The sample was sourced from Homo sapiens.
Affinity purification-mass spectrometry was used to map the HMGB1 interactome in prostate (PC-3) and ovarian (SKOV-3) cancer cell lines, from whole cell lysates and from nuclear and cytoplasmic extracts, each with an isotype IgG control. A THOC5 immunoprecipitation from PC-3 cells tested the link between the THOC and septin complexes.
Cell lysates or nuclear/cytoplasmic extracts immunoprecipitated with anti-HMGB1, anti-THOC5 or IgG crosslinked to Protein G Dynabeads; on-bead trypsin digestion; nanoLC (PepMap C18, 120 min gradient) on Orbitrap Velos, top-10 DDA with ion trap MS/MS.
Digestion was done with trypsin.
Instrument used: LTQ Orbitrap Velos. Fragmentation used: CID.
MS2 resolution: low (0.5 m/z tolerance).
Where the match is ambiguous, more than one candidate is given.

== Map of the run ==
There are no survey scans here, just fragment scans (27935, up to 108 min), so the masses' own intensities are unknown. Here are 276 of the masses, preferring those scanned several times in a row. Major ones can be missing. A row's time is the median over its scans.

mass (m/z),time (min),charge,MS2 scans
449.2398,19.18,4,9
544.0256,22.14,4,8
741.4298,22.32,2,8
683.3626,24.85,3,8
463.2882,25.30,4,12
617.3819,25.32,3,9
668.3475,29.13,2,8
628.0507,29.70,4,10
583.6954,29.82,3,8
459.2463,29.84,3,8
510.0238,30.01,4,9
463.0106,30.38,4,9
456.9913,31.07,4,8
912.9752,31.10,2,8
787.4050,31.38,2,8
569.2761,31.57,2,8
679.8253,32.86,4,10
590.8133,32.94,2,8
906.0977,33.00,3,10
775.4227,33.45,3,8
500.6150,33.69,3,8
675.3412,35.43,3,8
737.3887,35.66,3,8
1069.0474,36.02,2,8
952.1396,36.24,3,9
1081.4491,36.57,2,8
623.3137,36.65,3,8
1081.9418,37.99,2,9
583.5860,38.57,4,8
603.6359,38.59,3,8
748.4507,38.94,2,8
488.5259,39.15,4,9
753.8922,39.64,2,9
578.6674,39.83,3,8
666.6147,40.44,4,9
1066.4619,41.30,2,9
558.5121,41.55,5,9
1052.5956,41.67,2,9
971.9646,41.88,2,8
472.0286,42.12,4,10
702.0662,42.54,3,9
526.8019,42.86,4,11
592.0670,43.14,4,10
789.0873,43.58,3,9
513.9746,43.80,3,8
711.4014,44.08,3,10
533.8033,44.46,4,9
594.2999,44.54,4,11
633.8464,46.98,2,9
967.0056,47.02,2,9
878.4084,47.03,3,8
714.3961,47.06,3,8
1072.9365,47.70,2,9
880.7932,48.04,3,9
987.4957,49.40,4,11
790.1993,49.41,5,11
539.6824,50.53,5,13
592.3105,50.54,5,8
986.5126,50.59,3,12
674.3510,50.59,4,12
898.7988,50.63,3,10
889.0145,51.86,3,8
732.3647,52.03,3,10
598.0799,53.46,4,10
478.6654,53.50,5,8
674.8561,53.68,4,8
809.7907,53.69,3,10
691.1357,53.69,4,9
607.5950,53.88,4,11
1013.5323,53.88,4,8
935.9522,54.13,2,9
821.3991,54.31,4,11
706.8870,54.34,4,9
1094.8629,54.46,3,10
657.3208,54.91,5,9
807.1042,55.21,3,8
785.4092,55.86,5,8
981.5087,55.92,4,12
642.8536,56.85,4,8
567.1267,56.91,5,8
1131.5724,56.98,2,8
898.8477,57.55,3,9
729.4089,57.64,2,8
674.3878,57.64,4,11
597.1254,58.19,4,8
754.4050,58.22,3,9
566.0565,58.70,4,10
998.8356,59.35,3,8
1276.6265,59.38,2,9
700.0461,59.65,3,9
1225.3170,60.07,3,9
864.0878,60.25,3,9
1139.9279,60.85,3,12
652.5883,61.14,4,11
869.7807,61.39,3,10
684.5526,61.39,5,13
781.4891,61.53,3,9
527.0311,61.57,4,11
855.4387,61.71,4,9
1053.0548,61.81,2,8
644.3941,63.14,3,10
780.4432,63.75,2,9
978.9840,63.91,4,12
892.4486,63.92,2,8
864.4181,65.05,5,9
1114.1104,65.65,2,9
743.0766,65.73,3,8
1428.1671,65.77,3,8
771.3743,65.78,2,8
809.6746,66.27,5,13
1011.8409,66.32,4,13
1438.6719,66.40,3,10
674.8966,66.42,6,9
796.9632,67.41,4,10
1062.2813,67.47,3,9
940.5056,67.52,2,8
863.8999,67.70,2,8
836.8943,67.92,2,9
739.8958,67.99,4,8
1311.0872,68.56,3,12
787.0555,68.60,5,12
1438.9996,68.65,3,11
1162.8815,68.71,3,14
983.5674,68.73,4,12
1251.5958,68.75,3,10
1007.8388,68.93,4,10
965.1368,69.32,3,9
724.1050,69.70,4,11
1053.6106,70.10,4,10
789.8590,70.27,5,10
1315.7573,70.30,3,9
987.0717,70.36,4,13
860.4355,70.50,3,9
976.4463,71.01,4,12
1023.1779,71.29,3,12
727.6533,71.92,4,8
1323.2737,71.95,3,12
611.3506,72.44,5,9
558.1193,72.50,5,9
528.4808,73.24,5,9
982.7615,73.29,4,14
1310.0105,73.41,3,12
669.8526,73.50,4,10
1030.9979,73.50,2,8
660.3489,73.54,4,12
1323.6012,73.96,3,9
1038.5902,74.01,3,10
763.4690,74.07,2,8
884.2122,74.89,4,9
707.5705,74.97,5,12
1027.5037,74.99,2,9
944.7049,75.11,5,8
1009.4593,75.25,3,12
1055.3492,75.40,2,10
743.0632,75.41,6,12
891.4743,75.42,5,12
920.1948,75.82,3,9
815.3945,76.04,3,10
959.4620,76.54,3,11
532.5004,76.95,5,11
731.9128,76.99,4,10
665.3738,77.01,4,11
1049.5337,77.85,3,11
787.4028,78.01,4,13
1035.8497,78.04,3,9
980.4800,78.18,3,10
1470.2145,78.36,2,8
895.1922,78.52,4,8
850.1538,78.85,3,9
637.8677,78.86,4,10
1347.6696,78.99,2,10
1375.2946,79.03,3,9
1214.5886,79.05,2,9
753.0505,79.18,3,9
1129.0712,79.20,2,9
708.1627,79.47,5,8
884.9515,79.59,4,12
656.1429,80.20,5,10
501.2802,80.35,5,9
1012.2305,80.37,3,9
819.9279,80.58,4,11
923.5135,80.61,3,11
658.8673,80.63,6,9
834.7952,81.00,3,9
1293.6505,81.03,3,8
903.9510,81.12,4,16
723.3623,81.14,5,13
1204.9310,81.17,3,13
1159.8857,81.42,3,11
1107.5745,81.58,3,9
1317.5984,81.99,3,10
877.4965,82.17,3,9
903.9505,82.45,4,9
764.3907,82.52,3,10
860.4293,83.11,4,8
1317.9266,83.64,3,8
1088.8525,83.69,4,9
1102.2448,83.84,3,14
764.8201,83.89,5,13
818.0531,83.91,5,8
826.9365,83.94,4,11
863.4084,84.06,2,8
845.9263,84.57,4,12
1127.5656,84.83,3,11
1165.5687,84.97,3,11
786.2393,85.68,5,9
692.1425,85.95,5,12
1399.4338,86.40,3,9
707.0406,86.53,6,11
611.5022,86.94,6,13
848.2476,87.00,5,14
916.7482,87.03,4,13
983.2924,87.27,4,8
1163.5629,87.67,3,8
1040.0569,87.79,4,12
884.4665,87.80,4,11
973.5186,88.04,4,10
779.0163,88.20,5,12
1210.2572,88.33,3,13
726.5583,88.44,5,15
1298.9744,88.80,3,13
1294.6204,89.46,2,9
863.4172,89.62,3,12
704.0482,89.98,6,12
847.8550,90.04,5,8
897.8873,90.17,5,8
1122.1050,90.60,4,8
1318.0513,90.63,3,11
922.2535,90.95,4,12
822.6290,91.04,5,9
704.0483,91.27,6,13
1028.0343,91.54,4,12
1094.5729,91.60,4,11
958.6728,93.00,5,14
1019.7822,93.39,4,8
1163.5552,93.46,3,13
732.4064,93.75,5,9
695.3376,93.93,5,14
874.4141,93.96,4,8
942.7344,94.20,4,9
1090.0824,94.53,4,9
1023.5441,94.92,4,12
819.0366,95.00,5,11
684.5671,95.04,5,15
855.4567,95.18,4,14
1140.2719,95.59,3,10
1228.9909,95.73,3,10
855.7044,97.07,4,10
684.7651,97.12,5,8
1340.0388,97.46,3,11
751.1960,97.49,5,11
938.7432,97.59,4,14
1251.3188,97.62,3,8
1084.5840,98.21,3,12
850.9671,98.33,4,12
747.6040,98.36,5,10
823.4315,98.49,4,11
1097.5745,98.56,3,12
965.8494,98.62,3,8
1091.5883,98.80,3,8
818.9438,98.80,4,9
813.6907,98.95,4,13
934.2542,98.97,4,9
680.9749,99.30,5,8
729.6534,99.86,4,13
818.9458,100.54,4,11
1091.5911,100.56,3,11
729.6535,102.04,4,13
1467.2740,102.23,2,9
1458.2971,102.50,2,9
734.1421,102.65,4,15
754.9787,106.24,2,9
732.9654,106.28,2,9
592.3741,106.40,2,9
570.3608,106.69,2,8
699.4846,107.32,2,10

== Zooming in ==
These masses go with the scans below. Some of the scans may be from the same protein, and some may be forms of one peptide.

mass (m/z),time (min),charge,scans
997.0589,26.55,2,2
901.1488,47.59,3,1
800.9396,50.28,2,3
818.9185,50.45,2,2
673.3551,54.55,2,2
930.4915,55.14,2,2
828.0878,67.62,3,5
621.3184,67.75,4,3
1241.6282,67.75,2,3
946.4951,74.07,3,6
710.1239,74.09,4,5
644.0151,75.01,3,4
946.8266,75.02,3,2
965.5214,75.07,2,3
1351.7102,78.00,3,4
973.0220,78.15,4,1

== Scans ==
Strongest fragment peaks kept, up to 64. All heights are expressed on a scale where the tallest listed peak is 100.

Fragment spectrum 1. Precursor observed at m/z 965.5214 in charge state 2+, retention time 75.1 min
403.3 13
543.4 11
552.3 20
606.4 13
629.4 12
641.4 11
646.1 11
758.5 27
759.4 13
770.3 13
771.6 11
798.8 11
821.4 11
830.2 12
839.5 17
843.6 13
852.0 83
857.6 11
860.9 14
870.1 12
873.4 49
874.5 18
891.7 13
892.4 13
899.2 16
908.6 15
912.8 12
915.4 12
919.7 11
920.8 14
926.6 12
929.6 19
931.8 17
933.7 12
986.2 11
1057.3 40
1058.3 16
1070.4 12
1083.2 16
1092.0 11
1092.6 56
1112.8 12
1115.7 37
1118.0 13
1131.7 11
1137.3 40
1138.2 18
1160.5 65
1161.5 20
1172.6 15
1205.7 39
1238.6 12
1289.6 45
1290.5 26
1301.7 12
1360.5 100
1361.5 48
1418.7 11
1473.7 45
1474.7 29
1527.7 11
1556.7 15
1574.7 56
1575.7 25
Fragment matches: 403.3 y4; 629.4 y6 +LI; 758.5 y7 +E; 1160.5 y11; 1289.6 y12 +E; 1360.5 y13 +A; 1473.7 y14 +I; 1574.7 y15 +T; 852.0 y16^2 +K; 908.6 y17^2 +I; 641.4 b6; 770.3 b7 +E; 1172.6 b11; 1301.7 b12 +E; 1527.7 b14 +LI; 1556.7 y15-18; 552.3 b5-18; 873.4 y8 or b8; 1057.3 y10 or b10; 759.4 y7 isotope; 1161.5 y11 isotope; 1290.5 y12 isotope; 1361.5 y13 isotope; 1474.7 y14 isotope; 1575.7 y15 isotope
Leading candidate: NIKTIAECLADELINAAK
Match confidence: 90%
Competing matches: none close
Source protein: Small ribosomal subunit protein uS7 (RPS5, P46782)

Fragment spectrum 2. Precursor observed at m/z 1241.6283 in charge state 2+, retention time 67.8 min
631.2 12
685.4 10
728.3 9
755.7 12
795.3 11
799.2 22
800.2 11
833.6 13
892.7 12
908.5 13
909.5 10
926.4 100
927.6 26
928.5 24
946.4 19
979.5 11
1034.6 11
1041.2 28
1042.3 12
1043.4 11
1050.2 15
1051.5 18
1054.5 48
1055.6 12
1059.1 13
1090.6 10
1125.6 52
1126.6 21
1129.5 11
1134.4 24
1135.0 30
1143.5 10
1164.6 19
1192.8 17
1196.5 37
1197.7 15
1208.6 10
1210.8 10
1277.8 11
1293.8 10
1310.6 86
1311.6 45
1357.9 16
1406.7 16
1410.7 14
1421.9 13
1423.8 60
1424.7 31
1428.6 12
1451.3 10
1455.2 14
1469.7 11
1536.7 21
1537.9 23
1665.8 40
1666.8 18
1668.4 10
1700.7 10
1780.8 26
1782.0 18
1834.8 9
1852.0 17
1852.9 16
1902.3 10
Fragment matches: 926.4 y9; 1054.5 y10 +K; 1125.6 y11 +A; 1196.5 y12 +A; 1310.6 y13 +N; 1423.8 y14 +I; 1536.7 y15 +L; 1665.8 y16 +E; 833.6 y16^2; 1780.8 y17 +D; 1852.0 y18 +A; 1034.6 y20^2 +CL; 631.2 b6; 946.4 b9 +ADE; 1428.6 b14; 1700.7 b17 +KGS; 799.2 b8-18; 1410.7 b14-18; 800.2 b8-18 isotope; 927.6 y9 isotope; 1055.6 y10 isotope; 1126.6 y11 isotope; 1311.6 y13 isotope; 1424.7 y14 isotope; 1537.9 y15 isotope; 1666.8 y16 isotope; 1782.0 y17 isotope; 1852.9 y18 isotope
Leading candidate: TIAECLADELINAAKGSSNSYAIK
Match confidence: 90%
Competing matches: none close
Source protein: Small ribosomal subunit protein uS7 (RPS5, P46782)

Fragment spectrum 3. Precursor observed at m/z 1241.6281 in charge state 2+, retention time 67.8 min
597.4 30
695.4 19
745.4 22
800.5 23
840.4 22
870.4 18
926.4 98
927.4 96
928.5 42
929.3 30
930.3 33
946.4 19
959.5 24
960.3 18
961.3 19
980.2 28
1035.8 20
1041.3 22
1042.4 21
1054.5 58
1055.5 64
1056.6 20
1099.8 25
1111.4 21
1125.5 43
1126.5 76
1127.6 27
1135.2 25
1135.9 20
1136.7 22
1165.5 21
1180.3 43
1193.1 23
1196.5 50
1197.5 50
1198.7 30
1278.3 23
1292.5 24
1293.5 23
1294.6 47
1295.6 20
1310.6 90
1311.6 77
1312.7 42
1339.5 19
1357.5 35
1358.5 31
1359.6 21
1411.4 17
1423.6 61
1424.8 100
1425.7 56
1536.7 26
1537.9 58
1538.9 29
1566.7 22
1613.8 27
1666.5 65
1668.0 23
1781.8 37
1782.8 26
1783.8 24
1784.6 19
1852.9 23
Same precursor as scan 2 and at about the same time. The peaks in common include that scan's b9, y9, y10, y11, y12, y13, y14 and y15.
Fragment matches: 695.4 y6; 926.4 y9 +GSS; 1054.5 y10 +K; 1125.5 y11 +A; 1196.5 y12 +A; 1310.6 y13 +N; 1423.6 y14 +I; 1536.7 y15 +L; 946.4 b9; 1357.5 b13; 1613.8 b16 +AKG; 1292.5 y13-18; 1339.5 b13-18; 1293.5 y13-18 isotope; 1311.6 y13 isotope; 1358.5 b13 isotope
Leading candidate: TIAECLADELINAAKGSSNSYAIK
Match confidence: 90%
Competing matches: none close
Source protein: Small ribosomal subunit protein uS7 (RPS5, P46782)

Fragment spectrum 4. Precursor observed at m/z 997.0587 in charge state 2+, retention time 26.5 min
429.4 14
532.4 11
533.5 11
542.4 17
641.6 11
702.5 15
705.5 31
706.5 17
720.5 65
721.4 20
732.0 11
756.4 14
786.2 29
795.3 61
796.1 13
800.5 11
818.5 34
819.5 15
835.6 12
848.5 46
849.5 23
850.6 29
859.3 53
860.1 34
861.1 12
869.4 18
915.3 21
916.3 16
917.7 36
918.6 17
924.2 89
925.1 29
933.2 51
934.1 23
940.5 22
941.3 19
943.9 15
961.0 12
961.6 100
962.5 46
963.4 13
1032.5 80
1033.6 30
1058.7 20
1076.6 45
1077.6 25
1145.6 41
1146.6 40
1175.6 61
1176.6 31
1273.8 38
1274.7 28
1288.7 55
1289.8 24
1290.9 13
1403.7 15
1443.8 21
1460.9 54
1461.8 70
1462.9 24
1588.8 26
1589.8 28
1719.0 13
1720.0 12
Fragment matches: 532.4 y5; 720.5 y7 +GM; 848.5 y8 +K; 961.6 y9 +I; 1076.6 y10 +D; 1175.6 y11 +V; 1288.7 y12 +I; 1403.7 y13 +D; 1460.9 y14 +G; 1588.8 y15 +K; 795.3 y15^2; 859.3 y16^2 +K; 940.5 y17^2 +Y; 705.5 b6; 818.5 b7 +I; 917.7 b8 +V; 1032.5 b9 +D; 1145.6 b10 +I; 1273.8 b11 +K; 1461.8 b13 +GM; 1719.0 b16 +GTV; 924.2 b17^2 +Q; 786.2 y15-18^2; 800.5 b7-18; 702.5 y13^2 or y7-18; 1443.8 b13-18 or y14-17; 706.5 b6 isotope; 721.4 y7 isotope; 819.5 b7 isotope; 849.5 y8 isotope; 918.6 b8 isotope; 962.5 y9 isotope; 1033.6 b9 isotope; 1077.6 y10 isotope; 1176.6 y11 isotope; 1274.7 b11 isotope; 1289.8 y12 isotope; 1462.9 b13 isotope; 1589.8 y15 isotope; 1720.0 b16 isotope
Leading candidate: IYKKGDIVDIKGMGTVQK
Match confidence: 99%
Competing matches: none close
Source protein: Large ribosomal subunit protein eL21 (RPL21, P46778)

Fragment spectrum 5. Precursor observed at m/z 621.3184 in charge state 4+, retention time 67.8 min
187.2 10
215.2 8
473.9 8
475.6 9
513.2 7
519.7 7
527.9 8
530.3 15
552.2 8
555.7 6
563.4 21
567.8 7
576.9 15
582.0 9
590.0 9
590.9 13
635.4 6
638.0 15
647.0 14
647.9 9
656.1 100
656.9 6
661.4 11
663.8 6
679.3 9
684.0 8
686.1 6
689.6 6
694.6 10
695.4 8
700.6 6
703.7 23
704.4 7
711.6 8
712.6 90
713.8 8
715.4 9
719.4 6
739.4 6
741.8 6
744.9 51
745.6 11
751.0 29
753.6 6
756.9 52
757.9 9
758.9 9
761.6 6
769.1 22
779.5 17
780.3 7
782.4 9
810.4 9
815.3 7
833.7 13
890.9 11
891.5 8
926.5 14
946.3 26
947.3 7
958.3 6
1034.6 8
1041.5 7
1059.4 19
Same neutral mass as scan 2, in a different charge state and at about the same time. The peaks in common include scan 2's b9, y16^2 and y20^2.
Fragment matches: 782.4 y7; 527.9 y10^2 +KGS; 656.1 y13^2 +NAA; 712.6 y14^2 +I; 769.1 y15^2 +L; 513.2 y15^3; 833.7 y16^2 +E; 890.9 y17^2 +D; 1034.6 y20^2 +CLA; 756.9 y22^3 +AE; 215.2 b2 +TI; 946.3 b9; 1059.4 b10 +L; 679.3 b13^2 +INA; 647.0 y13-18^2; 1041.5 b10-18; 187.2 a2; 926.5 y9 or y18^2; 947.3 b9 isotope
Leading candidate: TIAECLADELINAAKGSSNSYAIK
Match confidence: 90%
Competing matches: none close
Source protein: Small ribosomal subunit protein uS7 (RPS5, P46782)

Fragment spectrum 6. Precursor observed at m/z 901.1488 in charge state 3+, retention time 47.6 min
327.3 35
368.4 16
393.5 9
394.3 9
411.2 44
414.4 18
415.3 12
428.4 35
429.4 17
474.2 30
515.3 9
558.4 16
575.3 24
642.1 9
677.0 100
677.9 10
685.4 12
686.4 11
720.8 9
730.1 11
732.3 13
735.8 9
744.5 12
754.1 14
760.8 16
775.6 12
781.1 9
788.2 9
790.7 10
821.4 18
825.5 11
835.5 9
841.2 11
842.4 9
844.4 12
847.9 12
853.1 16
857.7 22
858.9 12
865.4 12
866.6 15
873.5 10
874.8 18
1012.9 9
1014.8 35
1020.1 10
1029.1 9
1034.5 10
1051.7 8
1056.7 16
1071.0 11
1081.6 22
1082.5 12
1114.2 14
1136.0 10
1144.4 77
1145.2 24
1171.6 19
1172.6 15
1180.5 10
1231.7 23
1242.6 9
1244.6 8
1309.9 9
Fragment matches: 414.4 y4; 744.5 y7 +SKD; 857.7 y8 +I; 730.1 y15^2; 575.3 b6; 1056.7 b10; 844.4 b17^2; 1144.4 b23^2; 1171.6 y12 or b11
Leading candidate: VVGGFDRVLLDAPCSGTGVISKDPAVK isolated at M+1
Match confidence: 90%
Competing matches: none close
Source protein: 28S rRNA (cytosine(4447)-C(5))-methyltransferase (NOP2, P46087)

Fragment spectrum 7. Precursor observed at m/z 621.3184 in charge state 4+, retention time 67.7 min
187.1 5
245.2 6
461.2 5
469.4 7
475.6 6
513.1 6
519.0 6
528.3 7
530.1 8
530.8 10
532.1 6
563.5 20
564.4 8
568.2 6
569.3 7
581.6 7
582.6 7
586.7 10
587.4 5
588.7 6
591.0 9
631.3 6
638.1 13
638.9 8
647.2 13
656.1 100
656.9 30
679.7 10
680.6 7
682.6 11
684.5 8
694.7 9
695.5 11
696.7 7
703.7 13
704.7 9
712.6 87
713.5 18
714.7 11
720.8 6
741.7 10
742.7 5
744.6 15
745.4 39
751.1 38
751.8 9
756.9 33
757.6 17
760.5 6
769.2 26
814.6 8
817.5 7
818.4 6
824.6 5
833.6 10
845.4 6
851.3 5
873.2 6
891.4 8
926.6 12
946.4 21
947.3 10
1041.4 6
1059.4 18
The same precursor as scan 5 and at about the same time. The peaks in common include that scan's b9, b10, b13^2, y13^2, y14^2, y15^2, y16^2 and y22^3.
Fragment matches: 695.5 y6; 656.1 y13^2; 712.6 y14^2 +I; 769.2 y15^2 +L; 833.6 y16^2 +E; 891.4 y17^2 +D; 756.9 y22^3; 631.3 b6; 817.5 b8 +AD; 946.4 b9 +E; 1059.4 b10 +L; 679.7 b13^2 +INA; 187.1 a2; 563.5 y11^2 or y5-18; 926.6 y18^2 or y9; 947.3 b9 isotope
Leading candidate: TIAECLADELINAAKGSSNSYAIK
Match confidence: 90%
Competing matches: none close
Source protein: Small ribosomal subunit protein uS7 (RPS5, P46782)

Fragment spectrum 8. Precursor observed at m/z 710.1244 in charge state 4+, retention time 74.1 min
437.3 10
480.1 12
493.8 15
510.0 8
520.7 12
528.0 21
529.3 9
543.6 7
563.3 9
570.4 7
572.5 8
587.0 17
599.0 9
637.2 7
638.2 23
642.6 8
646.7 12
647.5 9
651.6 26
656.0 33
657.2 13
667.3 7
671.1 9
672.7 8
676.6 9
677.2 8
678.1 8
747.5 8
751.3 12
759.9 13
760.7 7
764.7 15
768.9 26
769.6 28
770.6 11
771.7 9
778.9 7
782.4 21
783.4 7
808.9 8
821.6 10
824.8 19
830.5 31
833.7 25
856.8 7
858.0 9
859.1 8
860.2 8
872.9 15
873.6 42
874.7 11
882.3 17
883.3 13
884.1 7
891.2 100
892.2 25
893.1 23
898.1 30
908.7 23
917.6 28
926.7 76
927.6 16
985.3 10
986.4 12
Against scan 5, this peptide measures about 355.22 Da heavier. Recurring here: that scan's y7, y16^2 and y17^2. Moved by the same mass: scan 5's b2 to 570.4 (b5 here).
Fragment matches: 782.4 y7; 833.7 y16^2; 891.2 y17^2 +D; 570.4 b5; 873.6 b8 +AEC; 437.3 b8^2; 587.0 b11^2 +LAD; 764.7 b14^2 +ELI; 821.6 b15^2 +N; 985.3 b19^2; 656.0 y13^2 or y19^3; 926.7 y18^2 or y9; 783.4 y7 isotope; 874.7 b8 isotope
Leading candidate: NIKTIAECLADELINAAKGSSNSYAIK
Match confidence: 90%
Competing matches: none close
Source protein: Small ribosomal subunit protein uS7 (RPS5, P46782)

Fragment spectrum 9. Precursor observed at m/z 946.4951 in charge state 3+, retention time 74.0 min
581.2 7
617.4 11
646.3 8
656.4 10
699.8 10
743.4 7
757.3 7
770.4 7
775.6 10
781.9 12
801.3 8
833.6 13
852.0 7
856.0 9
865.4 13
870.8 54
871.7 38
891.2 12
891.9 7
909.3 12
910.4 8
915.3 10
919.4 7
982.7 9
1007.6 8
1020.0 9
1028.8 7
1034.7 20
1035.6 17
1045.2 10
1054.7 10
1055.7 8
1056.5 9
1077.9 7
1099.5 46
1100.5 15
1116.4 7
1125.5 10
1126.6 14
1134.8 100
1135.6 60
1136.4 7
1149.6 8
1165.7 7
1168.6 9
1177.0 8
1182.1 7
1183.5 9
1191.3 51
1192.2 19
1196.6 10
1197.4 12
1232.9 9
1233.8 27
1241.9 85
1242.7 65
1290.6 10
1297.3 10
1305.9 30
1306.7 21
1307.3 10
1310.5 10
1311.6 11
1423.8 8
Compared with scan 5, this peptide measures about 355.22 Da heavier. Shared peaks include that scan's y16^2, y17^2 and y20^2.
Fragment matches: 581.2 y5; 1054.7 y10; 1125.5 y11 +A; 1196.6 y12 +A; 1310.5 y13 +N; 1423.8 y14 +I; 833.6 y16^2 +EL; 891.2 y17^2 +D; 1034.7 y20^2 +CLA; 1099.5 y21^2 +E; 1134.8 y22^2 +A; 1191.3 y23^2 +I; 1241.9 y24^2 +T; 1305.9 y25^2 +K; 870.8 y25^3; 770.4 b7; 1028.8 b20^2; 1182.1 y23-18^2; 1055.7 y10 isotope
Leading candidate: NIKTIAECLADELINAAKGSSNSYAIK
Match confidence: 90%
Competing matches: none close
Source protein: Small ribosomal subunit protein uS7 (RPS5, P46782)

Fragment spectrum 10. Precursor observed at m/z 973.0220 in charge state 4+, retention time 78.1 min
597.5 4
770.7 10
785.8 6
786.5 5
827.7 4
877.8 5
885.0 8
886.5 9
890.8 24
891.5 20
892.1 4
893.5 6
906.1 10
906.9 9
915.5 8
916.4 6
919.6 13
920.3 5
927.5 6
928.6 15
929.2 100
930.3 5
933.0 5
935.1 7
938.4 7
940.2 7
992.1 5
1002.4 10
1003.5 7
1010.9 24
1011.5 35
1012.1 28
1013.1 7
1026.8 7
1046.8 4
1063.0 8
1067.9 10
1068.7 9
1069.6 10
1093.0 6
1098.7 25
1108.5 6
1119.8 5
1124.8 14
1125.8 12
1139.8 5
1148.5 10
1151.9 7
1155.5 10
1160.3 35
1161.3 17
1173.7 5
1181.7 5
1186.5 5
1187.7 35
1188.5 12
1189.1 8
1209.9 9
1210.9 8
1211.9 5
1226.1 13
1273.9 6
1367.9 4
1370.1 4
Fragment matches: 1011.5 y18^2; 1067.9 y19^2 +L; 1124.8 y20^2 +N; 1160.3 y21^2 +A; 1209.9 y22^2 +V; 1367.9 y25^2 +STQ; 1069.6 y30^3; 1098.7 y31^3 +S; 1187.7 y34^3 +PGL; 597.5 b6; 1155.5 b12; 935.1 b19^2
Leading candidate: LTDPGLSSLSALSTQVANLPNTVQHMLLSDALTPQKK
Match confidence: 90%
Competing matches: none close
Source protein: Transcription factor 20 (TCF20, Q9UGU0)

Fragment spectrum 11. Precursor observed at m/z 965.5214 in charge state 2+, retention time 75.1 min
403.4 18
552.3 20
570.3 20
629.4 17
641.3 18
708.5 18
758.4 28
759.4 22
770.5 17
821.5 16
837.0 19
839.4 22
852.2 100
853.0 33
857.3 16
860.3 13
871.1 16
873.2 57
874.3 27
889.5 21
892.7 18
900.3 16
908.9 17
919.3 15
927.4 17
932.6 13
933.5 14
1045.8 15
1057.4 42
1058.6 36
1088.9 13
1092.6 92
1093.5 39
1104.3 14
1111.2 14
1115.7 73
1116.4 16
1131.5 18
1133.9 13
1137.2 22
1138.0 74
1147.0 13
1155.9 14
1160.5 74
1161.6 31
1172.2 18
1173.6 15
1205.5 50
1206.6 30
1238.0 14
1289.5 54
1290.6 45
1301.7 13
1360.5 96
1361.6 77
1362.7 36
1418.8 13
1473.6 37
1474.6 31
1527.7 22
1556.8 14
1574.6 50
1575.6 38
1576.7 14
The same precursor as scan 1 and at about the same time. Shared peaks include scan 1's y7, y11, y12, y13, y14, y15, y16^2 and y17^2.
Fragment matches: 629.4 y6; 758.4 y7 +E; 1057.4 y10 +LAD; 1160.5 y11 +C; 1289.5 y12 +E; 1360.5 y13 +A; 1473.6 y14 +I; 1574.6 y15 +T; 852.2 y16^2 +K; 908.9 y17^2 +I; 570.3 b5; 641.3 b6 +A; 770.5 b7 +E; 1527.7 b14; 821.5 b15^2 +N; 927.4 y9-17; 552.3 b5-18; 873.2 y8 or b8; 1058.6 y10 isotope; 1161.6 y11 isotope; 1290.6 y12 isotope; 1361.6 y13 isotope; 1474.6 y14 isotope; 1575.6 y15 isotope
Leading candidate: NIKTIAECLADELINAAK
Match confidence: 90%
Competing matches: none close
Source protein: Small ribosomal subunit protein uS7 (RPS5, P46782)

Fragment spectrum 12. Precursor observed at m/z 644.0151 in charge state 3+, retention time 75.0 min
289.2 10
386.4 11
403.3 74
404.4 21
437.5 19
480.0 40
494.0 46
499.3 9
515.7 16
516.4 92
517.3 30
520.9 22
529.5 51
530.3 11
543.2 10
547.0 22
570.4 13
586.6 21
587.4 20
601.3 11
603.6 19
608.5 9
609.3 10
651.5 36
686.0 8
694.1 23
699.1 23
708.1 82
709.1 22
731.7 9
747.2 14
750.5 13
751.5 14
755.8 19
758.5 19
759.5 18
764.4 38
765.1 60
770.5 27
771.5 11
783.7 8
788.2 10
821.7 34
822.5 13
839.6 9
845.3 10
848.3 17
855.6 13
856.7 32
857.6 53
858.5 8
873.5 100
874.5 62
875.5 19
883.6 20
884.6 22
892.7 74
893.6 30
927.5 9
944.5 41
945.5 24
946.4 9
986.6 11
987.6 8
Same neutral mass as scan 1, in a different charge state and at about the same time. Shared peaks include that scan's b7, y4 and y7.
Fragment matches: 289.2 y3 +AAK; 403.3 y4 +N; 516.4 y5 +I; 758.5 y7 +EL; 944.5 y9 +AD; 788.2 y15^2; 570.4 b5; 770.5 b7 +AE; 986.6 b9 +CL; 494.0 b9^2; 651.5 b12^2 +ADE; 708.1 b13^2 +L; 764.4 b14^2 +I; 821.7 b15^2 +N; 892.7 b17^2 +AA; 499.3 y5-17; 927.5 y9-17; 437.5 b8^2 or y8^2; 529.5 y10^2 or b10^2; 873.5 y8 or b8; 404.4 y4 isotope; 517.3 y5 isotope; 771.5 b7 isotope; 945.5 y9 isotope; 987.6 b9 isotope
Leading candidate: NIKTIAECLADELINAAK
Match confidence: 90%
Competing matches: none close
Source protein: Small ribosomal subunit protein uS7 (RPS5, P46782)

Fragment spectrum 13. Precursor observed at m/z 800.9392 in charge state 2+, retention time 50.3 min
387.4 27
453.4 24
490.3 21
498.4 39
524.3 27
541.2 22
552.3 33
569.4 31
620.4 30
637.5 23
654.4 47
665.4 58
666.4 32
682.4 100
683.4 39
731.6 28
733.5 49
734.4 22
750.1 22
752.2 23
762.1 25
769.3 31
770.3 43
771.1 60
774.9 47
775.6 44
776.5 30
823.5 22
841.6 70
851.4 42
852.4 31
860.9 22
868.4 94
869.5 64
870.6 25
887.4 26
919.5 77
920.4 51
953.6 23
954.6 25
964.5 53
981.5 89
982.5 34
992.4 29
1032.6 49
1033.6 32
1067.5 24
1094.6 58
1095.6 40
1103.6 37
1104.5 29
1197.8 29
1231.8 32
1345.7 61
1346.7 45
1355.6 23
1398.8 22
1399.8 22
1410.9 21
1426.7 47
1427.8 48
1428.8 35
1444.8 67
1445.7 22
Fragment matches: 620.4 y6; 733.5 y7 +L; 919.5 y8 +W; 1032.6 y9 +I; 1103.6 y10 +A; 1231.8 y11 +Q; 1345.7 y12 +N; 1444.8 y13 +V; 498.4 b4; 569.4 b5 +A; 682.4 b6 +I; 868.4 b7 +W; 981.5 b8 +L; 1094.6 b9 +L; 1197.8 b10 +C; 1355.6 b12 +TG; 1426.7 b13 +A; 665.4 b6-17; 541.2 a5; 654.4 a6; 953.6 a8; 552.3 b5-17 or y10^2; 666.4 b6-17 isotope; 683.4 b6 isotope; 734.4 y7 isotope; 869.5 b7 isotope; 920.4 y8 isotope; 982.5 b8 isotope; 1033.6 y9 isotope; 1095.6 b9 isotope; 1104.5 y10 isotope; 1346.7 y12 isotope; 1445.7 y13 isotope
Leading candidate: RVNQAIWLLCTGAR
Match confidence: 90%
Competing matches: none close
Source protein: Small ribosomal subunit protein uS7 (RPS5, P46782)

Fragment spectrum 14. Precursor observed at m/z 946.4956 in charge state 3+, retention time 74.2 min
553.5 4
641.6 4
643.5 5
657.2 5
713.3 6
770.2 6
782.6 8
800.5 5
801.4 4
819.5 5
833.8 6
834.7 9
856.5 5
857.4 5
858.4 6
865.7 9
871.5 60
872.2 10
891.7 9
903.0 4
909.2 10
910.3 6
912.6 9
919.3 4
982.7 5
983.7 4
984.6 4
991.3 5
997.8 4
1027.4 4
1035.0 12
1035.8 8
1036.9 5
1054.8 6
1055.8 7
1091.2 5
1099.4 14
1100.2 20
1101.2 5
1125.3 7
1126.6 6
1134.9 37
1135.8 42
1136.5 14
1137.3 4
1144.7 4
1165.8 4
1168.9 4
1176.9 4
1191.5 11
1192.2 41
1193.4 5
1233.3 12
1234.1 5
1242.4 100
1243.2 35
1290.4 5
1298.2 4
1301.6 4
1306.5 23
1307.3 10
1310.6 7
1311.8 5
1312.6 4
Same precursor as scan 9 and at about the same time. Shared peaks include that scan's y13, y20^2, y21^2, y22^2 and y23^2.
Fragment matches: 782.6 y7; 1310.6 y13; 1035.0 y20^2; 1099.4 y21^2 +E; 1134.9 y22^2 +A; 1191.5 y23^2 +I; 1301.6 b12; 1311.8 y13 isotope
Leading candidate: NIKTIAECLADELINAAKGSSNSYAIK
Match confidence: 90%
Competing matches: none close
Source protein: Small ribosomal subunit protein uS7 (RPS5, P46782)

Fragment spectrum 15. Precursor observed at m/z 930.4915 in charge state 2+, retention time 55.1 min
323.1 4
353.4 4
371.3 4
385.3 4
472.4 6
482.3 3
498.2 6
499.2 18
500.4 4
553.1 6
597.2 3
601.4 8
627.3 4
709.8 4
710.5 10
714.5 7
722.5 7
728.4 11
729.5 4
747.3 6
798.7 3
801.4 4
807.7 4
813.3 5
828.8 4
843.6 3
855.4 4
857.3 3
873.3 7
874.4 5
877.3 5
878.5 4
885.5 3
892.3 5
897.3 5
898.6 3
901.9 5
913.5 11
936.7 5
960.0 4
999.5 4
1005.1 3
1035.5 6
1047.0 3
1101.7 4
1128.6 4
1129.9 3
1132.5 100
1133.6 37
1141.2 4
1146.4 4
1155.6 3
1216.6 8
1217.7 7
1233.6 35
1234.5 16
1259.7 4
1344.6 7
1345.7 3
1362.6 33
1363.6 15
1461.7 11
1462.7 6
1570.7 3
Fragment matches: 385.3 y3 +LPR; 472.4 y4 +S; 601.4 y5 +E; 1035.5 y9; 1132.5 y10 +P; 1233.6 y11 +T; 1362.6 y12 +E; 1461.7 y13 +V; 498.2 b5; 627.3 b6 +E; 728.4 b7 +T; 1146.4 b11; 1259.7 b12 +I; 1216.6 y11-17; 1344.6 y12-18; 710.5 b7-18; 1128.6 b11-18; 1570.7 b15-18; 371.3 a4; 729.5 b7 isotope; 1133.6 y10 isotope; 1217.7 y11-17 isotope; 1234.5 y11 isotope; 1363.6 y12 isotope; 1462.7 y13 isotope
Leading candidate: LDGLVETPTGYIESLPR
Match confidence: 99%
Competing matches: none close
Source protein: Nucleosome assembly protein 1-like 1 (NAP1L1, P55209)

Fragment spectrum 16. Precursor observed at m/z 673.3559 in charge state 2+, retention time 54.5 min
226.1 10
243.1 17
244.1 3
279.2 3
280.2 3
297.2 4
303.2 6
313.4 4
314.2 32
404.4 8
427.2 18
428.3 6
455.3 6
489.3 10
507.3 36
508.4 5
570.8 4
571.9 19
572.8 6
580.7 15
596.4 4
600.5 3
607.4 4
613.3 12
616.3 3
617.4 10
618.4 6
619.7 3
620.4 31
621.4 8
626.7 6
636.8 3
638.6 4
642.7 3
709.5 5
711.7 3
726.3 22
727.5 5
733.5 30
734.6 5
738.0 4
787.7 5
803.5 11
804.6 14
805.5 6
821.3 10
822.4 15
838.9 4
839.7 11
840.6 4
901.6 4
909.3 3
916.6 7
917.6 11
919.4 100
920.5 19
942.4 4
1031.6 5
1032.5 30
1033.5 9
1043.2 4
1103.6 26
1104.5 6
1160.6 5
Against scan 13, this peptide measures about 255.17 Da lighter. Recurring here: that scan's y6, y7, y8, y9 and y10. Shifted by that mass: that scan's b4 to 243.1 (b2 here), b5 to 314.2 (b3 here), b6 to 427.2 (b4 here), b7 to 613.3 (b5 here), b8 to 726.3 (b6 here).
Fragment matches: 303.2 y3 +GAR; 404.4 y4 +T; 507.3 y5 +C; 620.4 y6 +L; 733.5 y7 +L; 919.4 y8 +W; 1032.5 y9 +I; 1103.6 y10 +A; 243.1 b2 +NQ; 314.2 b3 +A; 427.2 b4 +I; 613.3 b5 +W; 726.3 b6 +L; 839.7 b7 +L; 942.4 b8 +C; 489.3 y5-18; 901.6 y8-18; 226.1 b2-17; 297.2 b3-17; 596.4 b5-17; 709.5 b6-17; 822.4 b7-17; 428.3 b4 isotope; 508.4 y5 isotope; 621.4 y6 isotope; 727.5 b6 isotope; 734.6 y7 isotope; 840.6 b7 isotope; 920.5 y8 isotope; 1033.5 y9 isotope; 1104.5 y10 isotope
Leading candidate: NQAIWLLCTGAR
Match confidence: 90%
Competing matches: none close
Source protein: Small ribosomal subunit protein uS7 (RPS5, P46782)

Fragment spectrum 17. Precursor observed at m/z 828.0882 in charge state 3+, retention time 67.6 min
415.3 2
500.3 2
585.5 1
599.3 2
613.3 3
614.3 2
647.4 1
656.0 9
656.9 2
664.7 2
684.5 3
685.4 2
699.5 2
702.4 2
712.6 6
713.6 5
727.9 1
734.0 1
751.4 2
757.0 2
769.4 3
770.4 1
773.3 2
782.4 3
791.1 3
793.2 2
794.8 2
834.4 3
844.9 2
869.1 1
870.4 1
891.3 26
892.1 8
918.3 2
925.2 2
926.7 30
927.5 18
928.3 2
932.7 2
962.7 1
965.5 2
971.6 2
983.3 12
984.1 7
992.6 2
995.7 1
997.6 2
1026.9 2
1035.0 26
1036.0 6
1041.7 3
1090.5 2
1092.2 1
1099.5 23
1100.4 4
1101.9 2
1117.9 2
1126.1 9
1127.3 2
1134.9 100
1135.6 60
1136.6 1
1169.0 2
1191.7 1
The same neutral mass as scan 5, in a different charge state and at about the same time. Recurring here: scan 5's y7, y14^2, y17^2 and y20^2.
Fragment matches: 782.4 y7; 712.6 y14^2; 891.3 y17^2 +DEL; 983.3 y19^2 +LA; 1035.0 y20^2 +C; 1099.5 y21^2 +E; 1134.9 y22^2 +A; 500.3 b5-18; 613.3 b6-18; 656.0 y13^2 or y19^3; 926.7 y18^2 or y9
Leading candidate: TIAECLADELINAAKGSSNSYAIK
Match confidence: 90%
Competing matches: none close
Source protein: Small ribosomal subunit protein uS7 (RPS5, P46782)

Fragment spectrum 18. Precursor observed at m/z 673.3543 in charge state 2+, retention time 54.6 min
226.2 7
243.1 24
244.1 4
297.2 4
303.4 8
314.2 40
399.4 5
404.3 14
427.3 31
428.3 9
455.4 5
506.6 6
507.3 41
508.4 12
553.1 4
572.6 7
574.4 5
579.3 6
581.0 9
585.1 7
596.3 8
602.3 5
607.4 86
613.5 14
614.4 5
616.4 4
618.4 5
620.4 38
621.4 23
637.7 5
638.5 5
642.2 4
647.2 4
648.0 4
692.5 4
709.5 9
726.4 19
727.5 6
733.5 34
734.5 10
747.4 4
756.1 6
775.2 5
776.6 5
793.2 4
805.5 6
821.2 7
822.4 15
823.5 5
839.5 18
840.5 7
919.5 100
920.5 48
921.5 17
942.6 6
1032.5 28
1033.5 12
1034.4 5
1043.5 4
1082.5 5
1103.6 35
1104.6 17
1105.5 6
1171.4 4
Same precursor as scan 16 and at about the same time. Shared peaks include scan 16's y3, y4, y5, y6, y7, y8, y9 and y10.
Fragment matches: 303.4 y3 +GAR; 404.3 y4 +T; 507.3 y5 +C; 620.4 y6 +L; 733.5 y7 +L; 919.5 y8 +W; 1032.5 y9 +I; 1103.6 y10 +A; 616.4 y11^2 +Q; 243.1 b2 +NQ; 314.2 b3 +A; 427.3 b4 +I; 613.5 b5 +W; 726.4 b6 +L; 839.5 b7 +L; 942.6 b8 +C; 1043.5 b9 +T; 602.3 y6-18; 607.4 y11-18^2; 226.2 b2-17; 297.2 b3-17; 596.3 b5-17; 822.4 b7-17; 1082.5 b10-18; 399.4 a4; 428.3 b4 isotope; 508.4 y5 isotope; 614.4 b5 isotope; 727.5 b6 isotope; 734.5 y7 isotope; 823.5 b7-17 isotope; 840.5 b7 isotope; 920.5 y8 isotope; 1033.5 y9 isotope; 1104.6 y10 isotope
Leading candidate: NQAIWLLCTGAR
Match confidence: 90%
Competing matches: none close
Source protein: Small ribosomal subunit protein uS7 (RPS5, P46782)

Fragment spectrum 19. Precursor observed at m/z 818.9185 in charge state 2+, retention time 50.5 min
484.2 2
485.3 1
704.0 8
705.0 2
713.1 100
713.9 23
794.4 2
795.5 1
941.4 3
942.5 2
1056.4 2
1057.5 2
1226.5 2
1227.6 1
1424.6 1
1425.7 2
Fragment matches: 794.4 y7; 941.4 y8 +F; 1056.4 y9 +D; 1226.5 y11 +GL; 1424.6 y13 +PT; 713.1 y13^2; 704.0 y13-18^2; 795.5 y7 isotope; 942.5 y8 isotope; 1057.5 y9 isotope; 1227.6 y11 isotope
Leading candidate: LVPTGLDFGQEGFTR
Match confidence: 90%
Competing matches: none close
Source protein: 28S rRNA (cytosine(4447)-C(5))-methyltransferase (NOP2, P46087)

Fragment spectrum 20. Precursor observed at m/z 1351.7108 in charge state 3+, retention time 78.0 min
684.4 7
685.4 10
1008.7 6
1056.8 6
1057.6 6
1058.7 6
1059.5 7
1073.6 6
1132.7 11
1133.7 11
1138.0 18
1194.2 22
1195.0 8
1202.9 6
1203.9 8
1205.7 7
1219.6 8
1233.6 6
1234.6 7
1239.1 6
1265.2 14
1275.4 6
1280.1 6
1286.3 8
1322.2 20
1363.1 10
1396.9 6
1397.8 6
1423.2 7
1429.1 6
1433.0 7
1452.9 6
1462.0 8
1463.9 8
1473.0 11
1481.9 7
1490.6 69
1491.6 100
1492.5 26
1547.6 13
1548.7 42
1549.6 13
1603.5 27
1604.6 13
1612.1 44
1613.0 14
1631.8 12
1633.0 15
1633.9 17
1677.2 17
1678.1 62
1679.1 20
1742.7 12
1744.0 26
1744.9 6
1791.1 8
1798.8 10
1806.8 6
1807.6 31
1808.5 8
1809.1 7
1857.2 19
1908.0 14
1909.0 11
Fragment matches: 1132.7 y10; 1233.6 y11 +T; 1631.8 y15; 1008.7 y18^2 +RLD; 1490.6 y27^2; 1547.6 y28^2 +N; 1677.2 y30^2 +MQ; 1742.7 y31^2 +M; 1806.8 y32^2 +Q; 684.4 b6-17
Leading candidate: QLTVQMMQNPQILAALQERLDGLVETPTGYIESLPR
Match confidence: 90%
Competing matches: none close
Source protein: Nucleosome assembly protein 1-like 1 (NAP1L1, P55209)

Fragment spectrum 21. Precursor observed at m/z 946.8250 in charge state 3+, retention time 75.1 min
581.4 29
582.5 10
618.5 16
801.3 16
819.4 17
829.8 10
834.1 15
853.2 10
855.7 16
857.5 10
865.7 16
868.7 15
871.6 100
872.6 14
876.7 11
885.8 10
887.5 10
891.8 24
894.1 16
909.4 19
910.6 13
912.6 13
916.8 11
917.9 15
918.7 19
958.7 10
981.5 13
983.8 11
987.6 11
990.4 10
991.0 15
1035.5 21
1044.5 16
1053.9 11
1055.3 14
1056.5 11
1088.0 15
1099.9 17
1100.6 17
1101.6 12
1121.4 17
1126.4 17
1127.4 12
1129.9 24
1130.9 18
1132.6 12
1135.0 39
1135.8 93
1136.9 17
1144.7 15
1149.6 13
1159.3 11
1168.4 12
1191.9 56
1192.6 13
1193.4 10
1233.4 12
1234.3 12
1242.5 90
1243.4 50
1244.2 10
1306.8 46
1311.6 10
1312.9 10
Relative to scan 9, the neutral mass is about 0.99 Da heavier. Shared peaks include scan 9's y5, y16^2 and y22^2.
Fragment matches: 581.4 y5; 1126.4 y11; 1311.6 y13 +NA; 834.1 y16^2 +ELI; 891.8 y17^2 +D; 983.8 y19^2 +LA; 1135.0 y22^2 +AEC; 1191.9 y23^2 +I; 1242.5 y24^2 +T; 871.6 y25^3 +K; 582.5 y5 isotope; 1127.4 y11 isotope
Leading candidate: NIKTIAECLADELINAAKGSSN[+0.9840]SYAIK
Match confidence: 80%
Competing matches: NIKTIAECLADELIN[+0.9840]AAKGSSNSYAIK - 5%
Source protein: Small ribosomal subunit protein uS7 (RPS5, P46782)

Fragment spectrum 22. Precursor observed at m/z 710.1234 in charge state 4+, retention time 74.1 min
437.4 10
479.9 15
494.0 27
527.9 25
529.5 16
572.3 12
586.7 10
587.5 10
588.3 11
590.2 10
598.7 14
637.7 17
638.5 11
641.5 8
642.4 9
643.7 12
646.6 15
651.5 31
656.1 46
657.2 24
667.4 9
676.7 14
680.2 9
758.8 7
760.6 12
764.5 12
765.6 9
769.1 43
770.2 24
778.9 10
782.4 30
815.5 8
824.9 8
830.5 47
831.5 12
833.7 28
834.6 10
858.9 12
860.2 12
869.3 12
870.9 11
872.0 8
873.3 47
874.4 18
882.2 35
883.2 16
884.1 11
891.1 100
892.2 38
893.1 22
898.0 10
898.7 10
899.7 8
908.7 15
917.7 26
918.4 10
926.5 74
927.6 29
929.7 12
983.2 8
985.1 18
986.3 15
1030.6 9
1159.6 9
Same precursor as scan 8 and at about the same time. Shared peaks include that scan's b8, b11^2, b14^2, b19^2, y7 and y17^2.
Fragment matches: 782.4 y7; 869.3 y8 +S; 656.1 y13^2; 769.1 y15^2 +LI; 891.1 y17^2 +DE; 983.2 y19^2 +LA; 873.3 b8; 586.7 b11^2 +LAD; 651.5 b12^2 +E; 764.5 b14^2 +LI; 985.1 b19^2; 926.5 y18^2 or y9; 874.4 b8 isotope
Leading candidate: NIKTIAECLADELINAAKGSSNSYAIK
Match confidence: 90%
Competing matches: none close
Source protein: Small ribosomal subunit protein uS7 (RPS5, P46782)

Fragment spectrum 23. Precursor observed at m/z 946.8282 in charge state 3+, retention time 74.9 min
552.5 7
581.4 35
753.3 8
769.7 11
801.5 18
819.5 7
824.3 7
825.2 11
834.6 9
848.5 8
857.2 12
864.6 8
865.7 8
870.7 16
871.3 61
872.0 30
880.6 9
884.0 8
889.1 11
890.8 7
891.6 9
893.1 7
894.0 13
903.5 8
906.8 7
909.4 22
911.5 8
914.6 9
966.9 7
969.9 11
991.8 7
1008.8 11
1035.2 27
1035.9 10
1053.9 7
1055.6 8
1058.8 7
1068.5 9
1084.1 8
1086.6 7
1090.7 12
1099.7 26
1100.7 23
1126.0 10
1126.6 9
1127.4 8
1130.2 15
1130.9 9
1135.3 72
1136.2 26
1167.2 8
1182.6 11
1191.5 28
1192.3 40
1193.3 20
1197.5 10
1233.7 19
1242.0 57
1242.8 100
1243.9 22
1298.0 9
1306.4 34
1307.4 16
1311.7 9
Relative to scan 14, the neutral mass is about 1.00 Da heavier. Recurring here: that scan's y20^2, y21^2, y22^2 and y23^2.
Fragment matches: 581.4 y5; 1055.6 y10; 1126.6 y11 +A; 1197.5 y12 +A; 1311.7 y13 +N; 769.7 y15^2 +LI; 891.6 y17^2 +DE; 1035.2 y20^2 +CLA; 1099.7 y21^2 +E; 1135.3 y22^2 +A; 1191.5 y23^2 +I; 1242.0 y24^2 +T; 1306.4 y25^2 +K; 871.3 y25^3; 857.2 b16^2; 552.5 b5-18
Leading candidate: NIKTIAECLADELINAAKGSSN[+0.9840]SYAIK
Match confidence: 85%
Competing matches: none close
Source protein: Small ribosomal subunit protein uS7 (RPS5, P46782)

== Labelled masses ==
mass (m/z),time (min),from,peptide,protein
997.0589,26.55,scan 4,IYKKGDIVDIKGMGTVQK,RPL21
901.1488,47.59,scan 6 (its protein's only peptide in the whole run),VVGGFDRVLLDAPCSGTGVISKDPAVK isolated at M+1,NOP2 (rests on one peptide)
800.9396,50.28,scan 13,RVNQAIWLLCTGAR,RPS5
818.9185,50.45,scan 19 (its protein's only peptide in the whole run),LVPTGLDFGQEGFTR,NOP2 (rests on one peptide)
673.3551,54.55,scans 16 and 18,NQAIWLLCTGAR,RPS5
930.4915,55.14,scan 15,LDGLVETPTGYIESLPR,NAP1L1
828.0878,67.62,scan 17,TIAECLADELINAAKGSSNSYAIK,RPS5
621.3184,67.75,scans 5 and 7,TIAECLADELINAAKGSSNSYAIK,RPS5
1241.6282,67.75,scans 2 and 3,TIAECLADELINAAKGSSNSYAIK,RPS5
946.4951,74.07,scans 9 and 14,NIKTIAECLADELINAAKGSSNSYAIK,RPS5
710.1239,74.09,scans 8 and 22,NIKTIAECLADELINAAKGSSNSYAIK,RPS5
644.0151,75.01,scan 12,NIKTIAECLADELINAAK,RPS5
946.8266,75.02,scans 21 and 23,NIKTIAECLADELINAAKGSSN[+0.9840]SYAIK,RPS5
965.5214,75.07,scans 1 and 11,NIKTIAECLADELINAAK,RPS5
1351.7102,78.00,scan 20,QLTVQMMQNPQILAALQERLDGLVETPTGYIESLPR,NAP1L1
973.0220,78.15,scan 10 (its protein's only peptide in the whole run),LTDPGLSSLSALSTQVANLPNTVQHMLLSDALTPQKK,TCF20 (rests on one peptide)

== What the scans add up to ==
- Scans 1, 2, 3, 5, 7, 8, 9, 11, 12, 13, 14, 16, 17, 18, 21, 22 and 23: 5 peptides of Small ribosomal subunit protein uS7 (RPS5, P46782). These scans cover residues 146-159 and 165-191 of its 204 residues.
- Scans 6 and 19: 2 peptides of 28S rRNA (cytosine(4447)-C(5))-methyltransferase (NOP2, P46087). These scans cover residues 450-476 and 539-553 of its 812 residues.
- Scans 15 and 20: 2 peptides of Nucleosome assembly protein 1-like 1 (NAP1L1, P55209). These scans cover residues 37-72 of its 391 residues.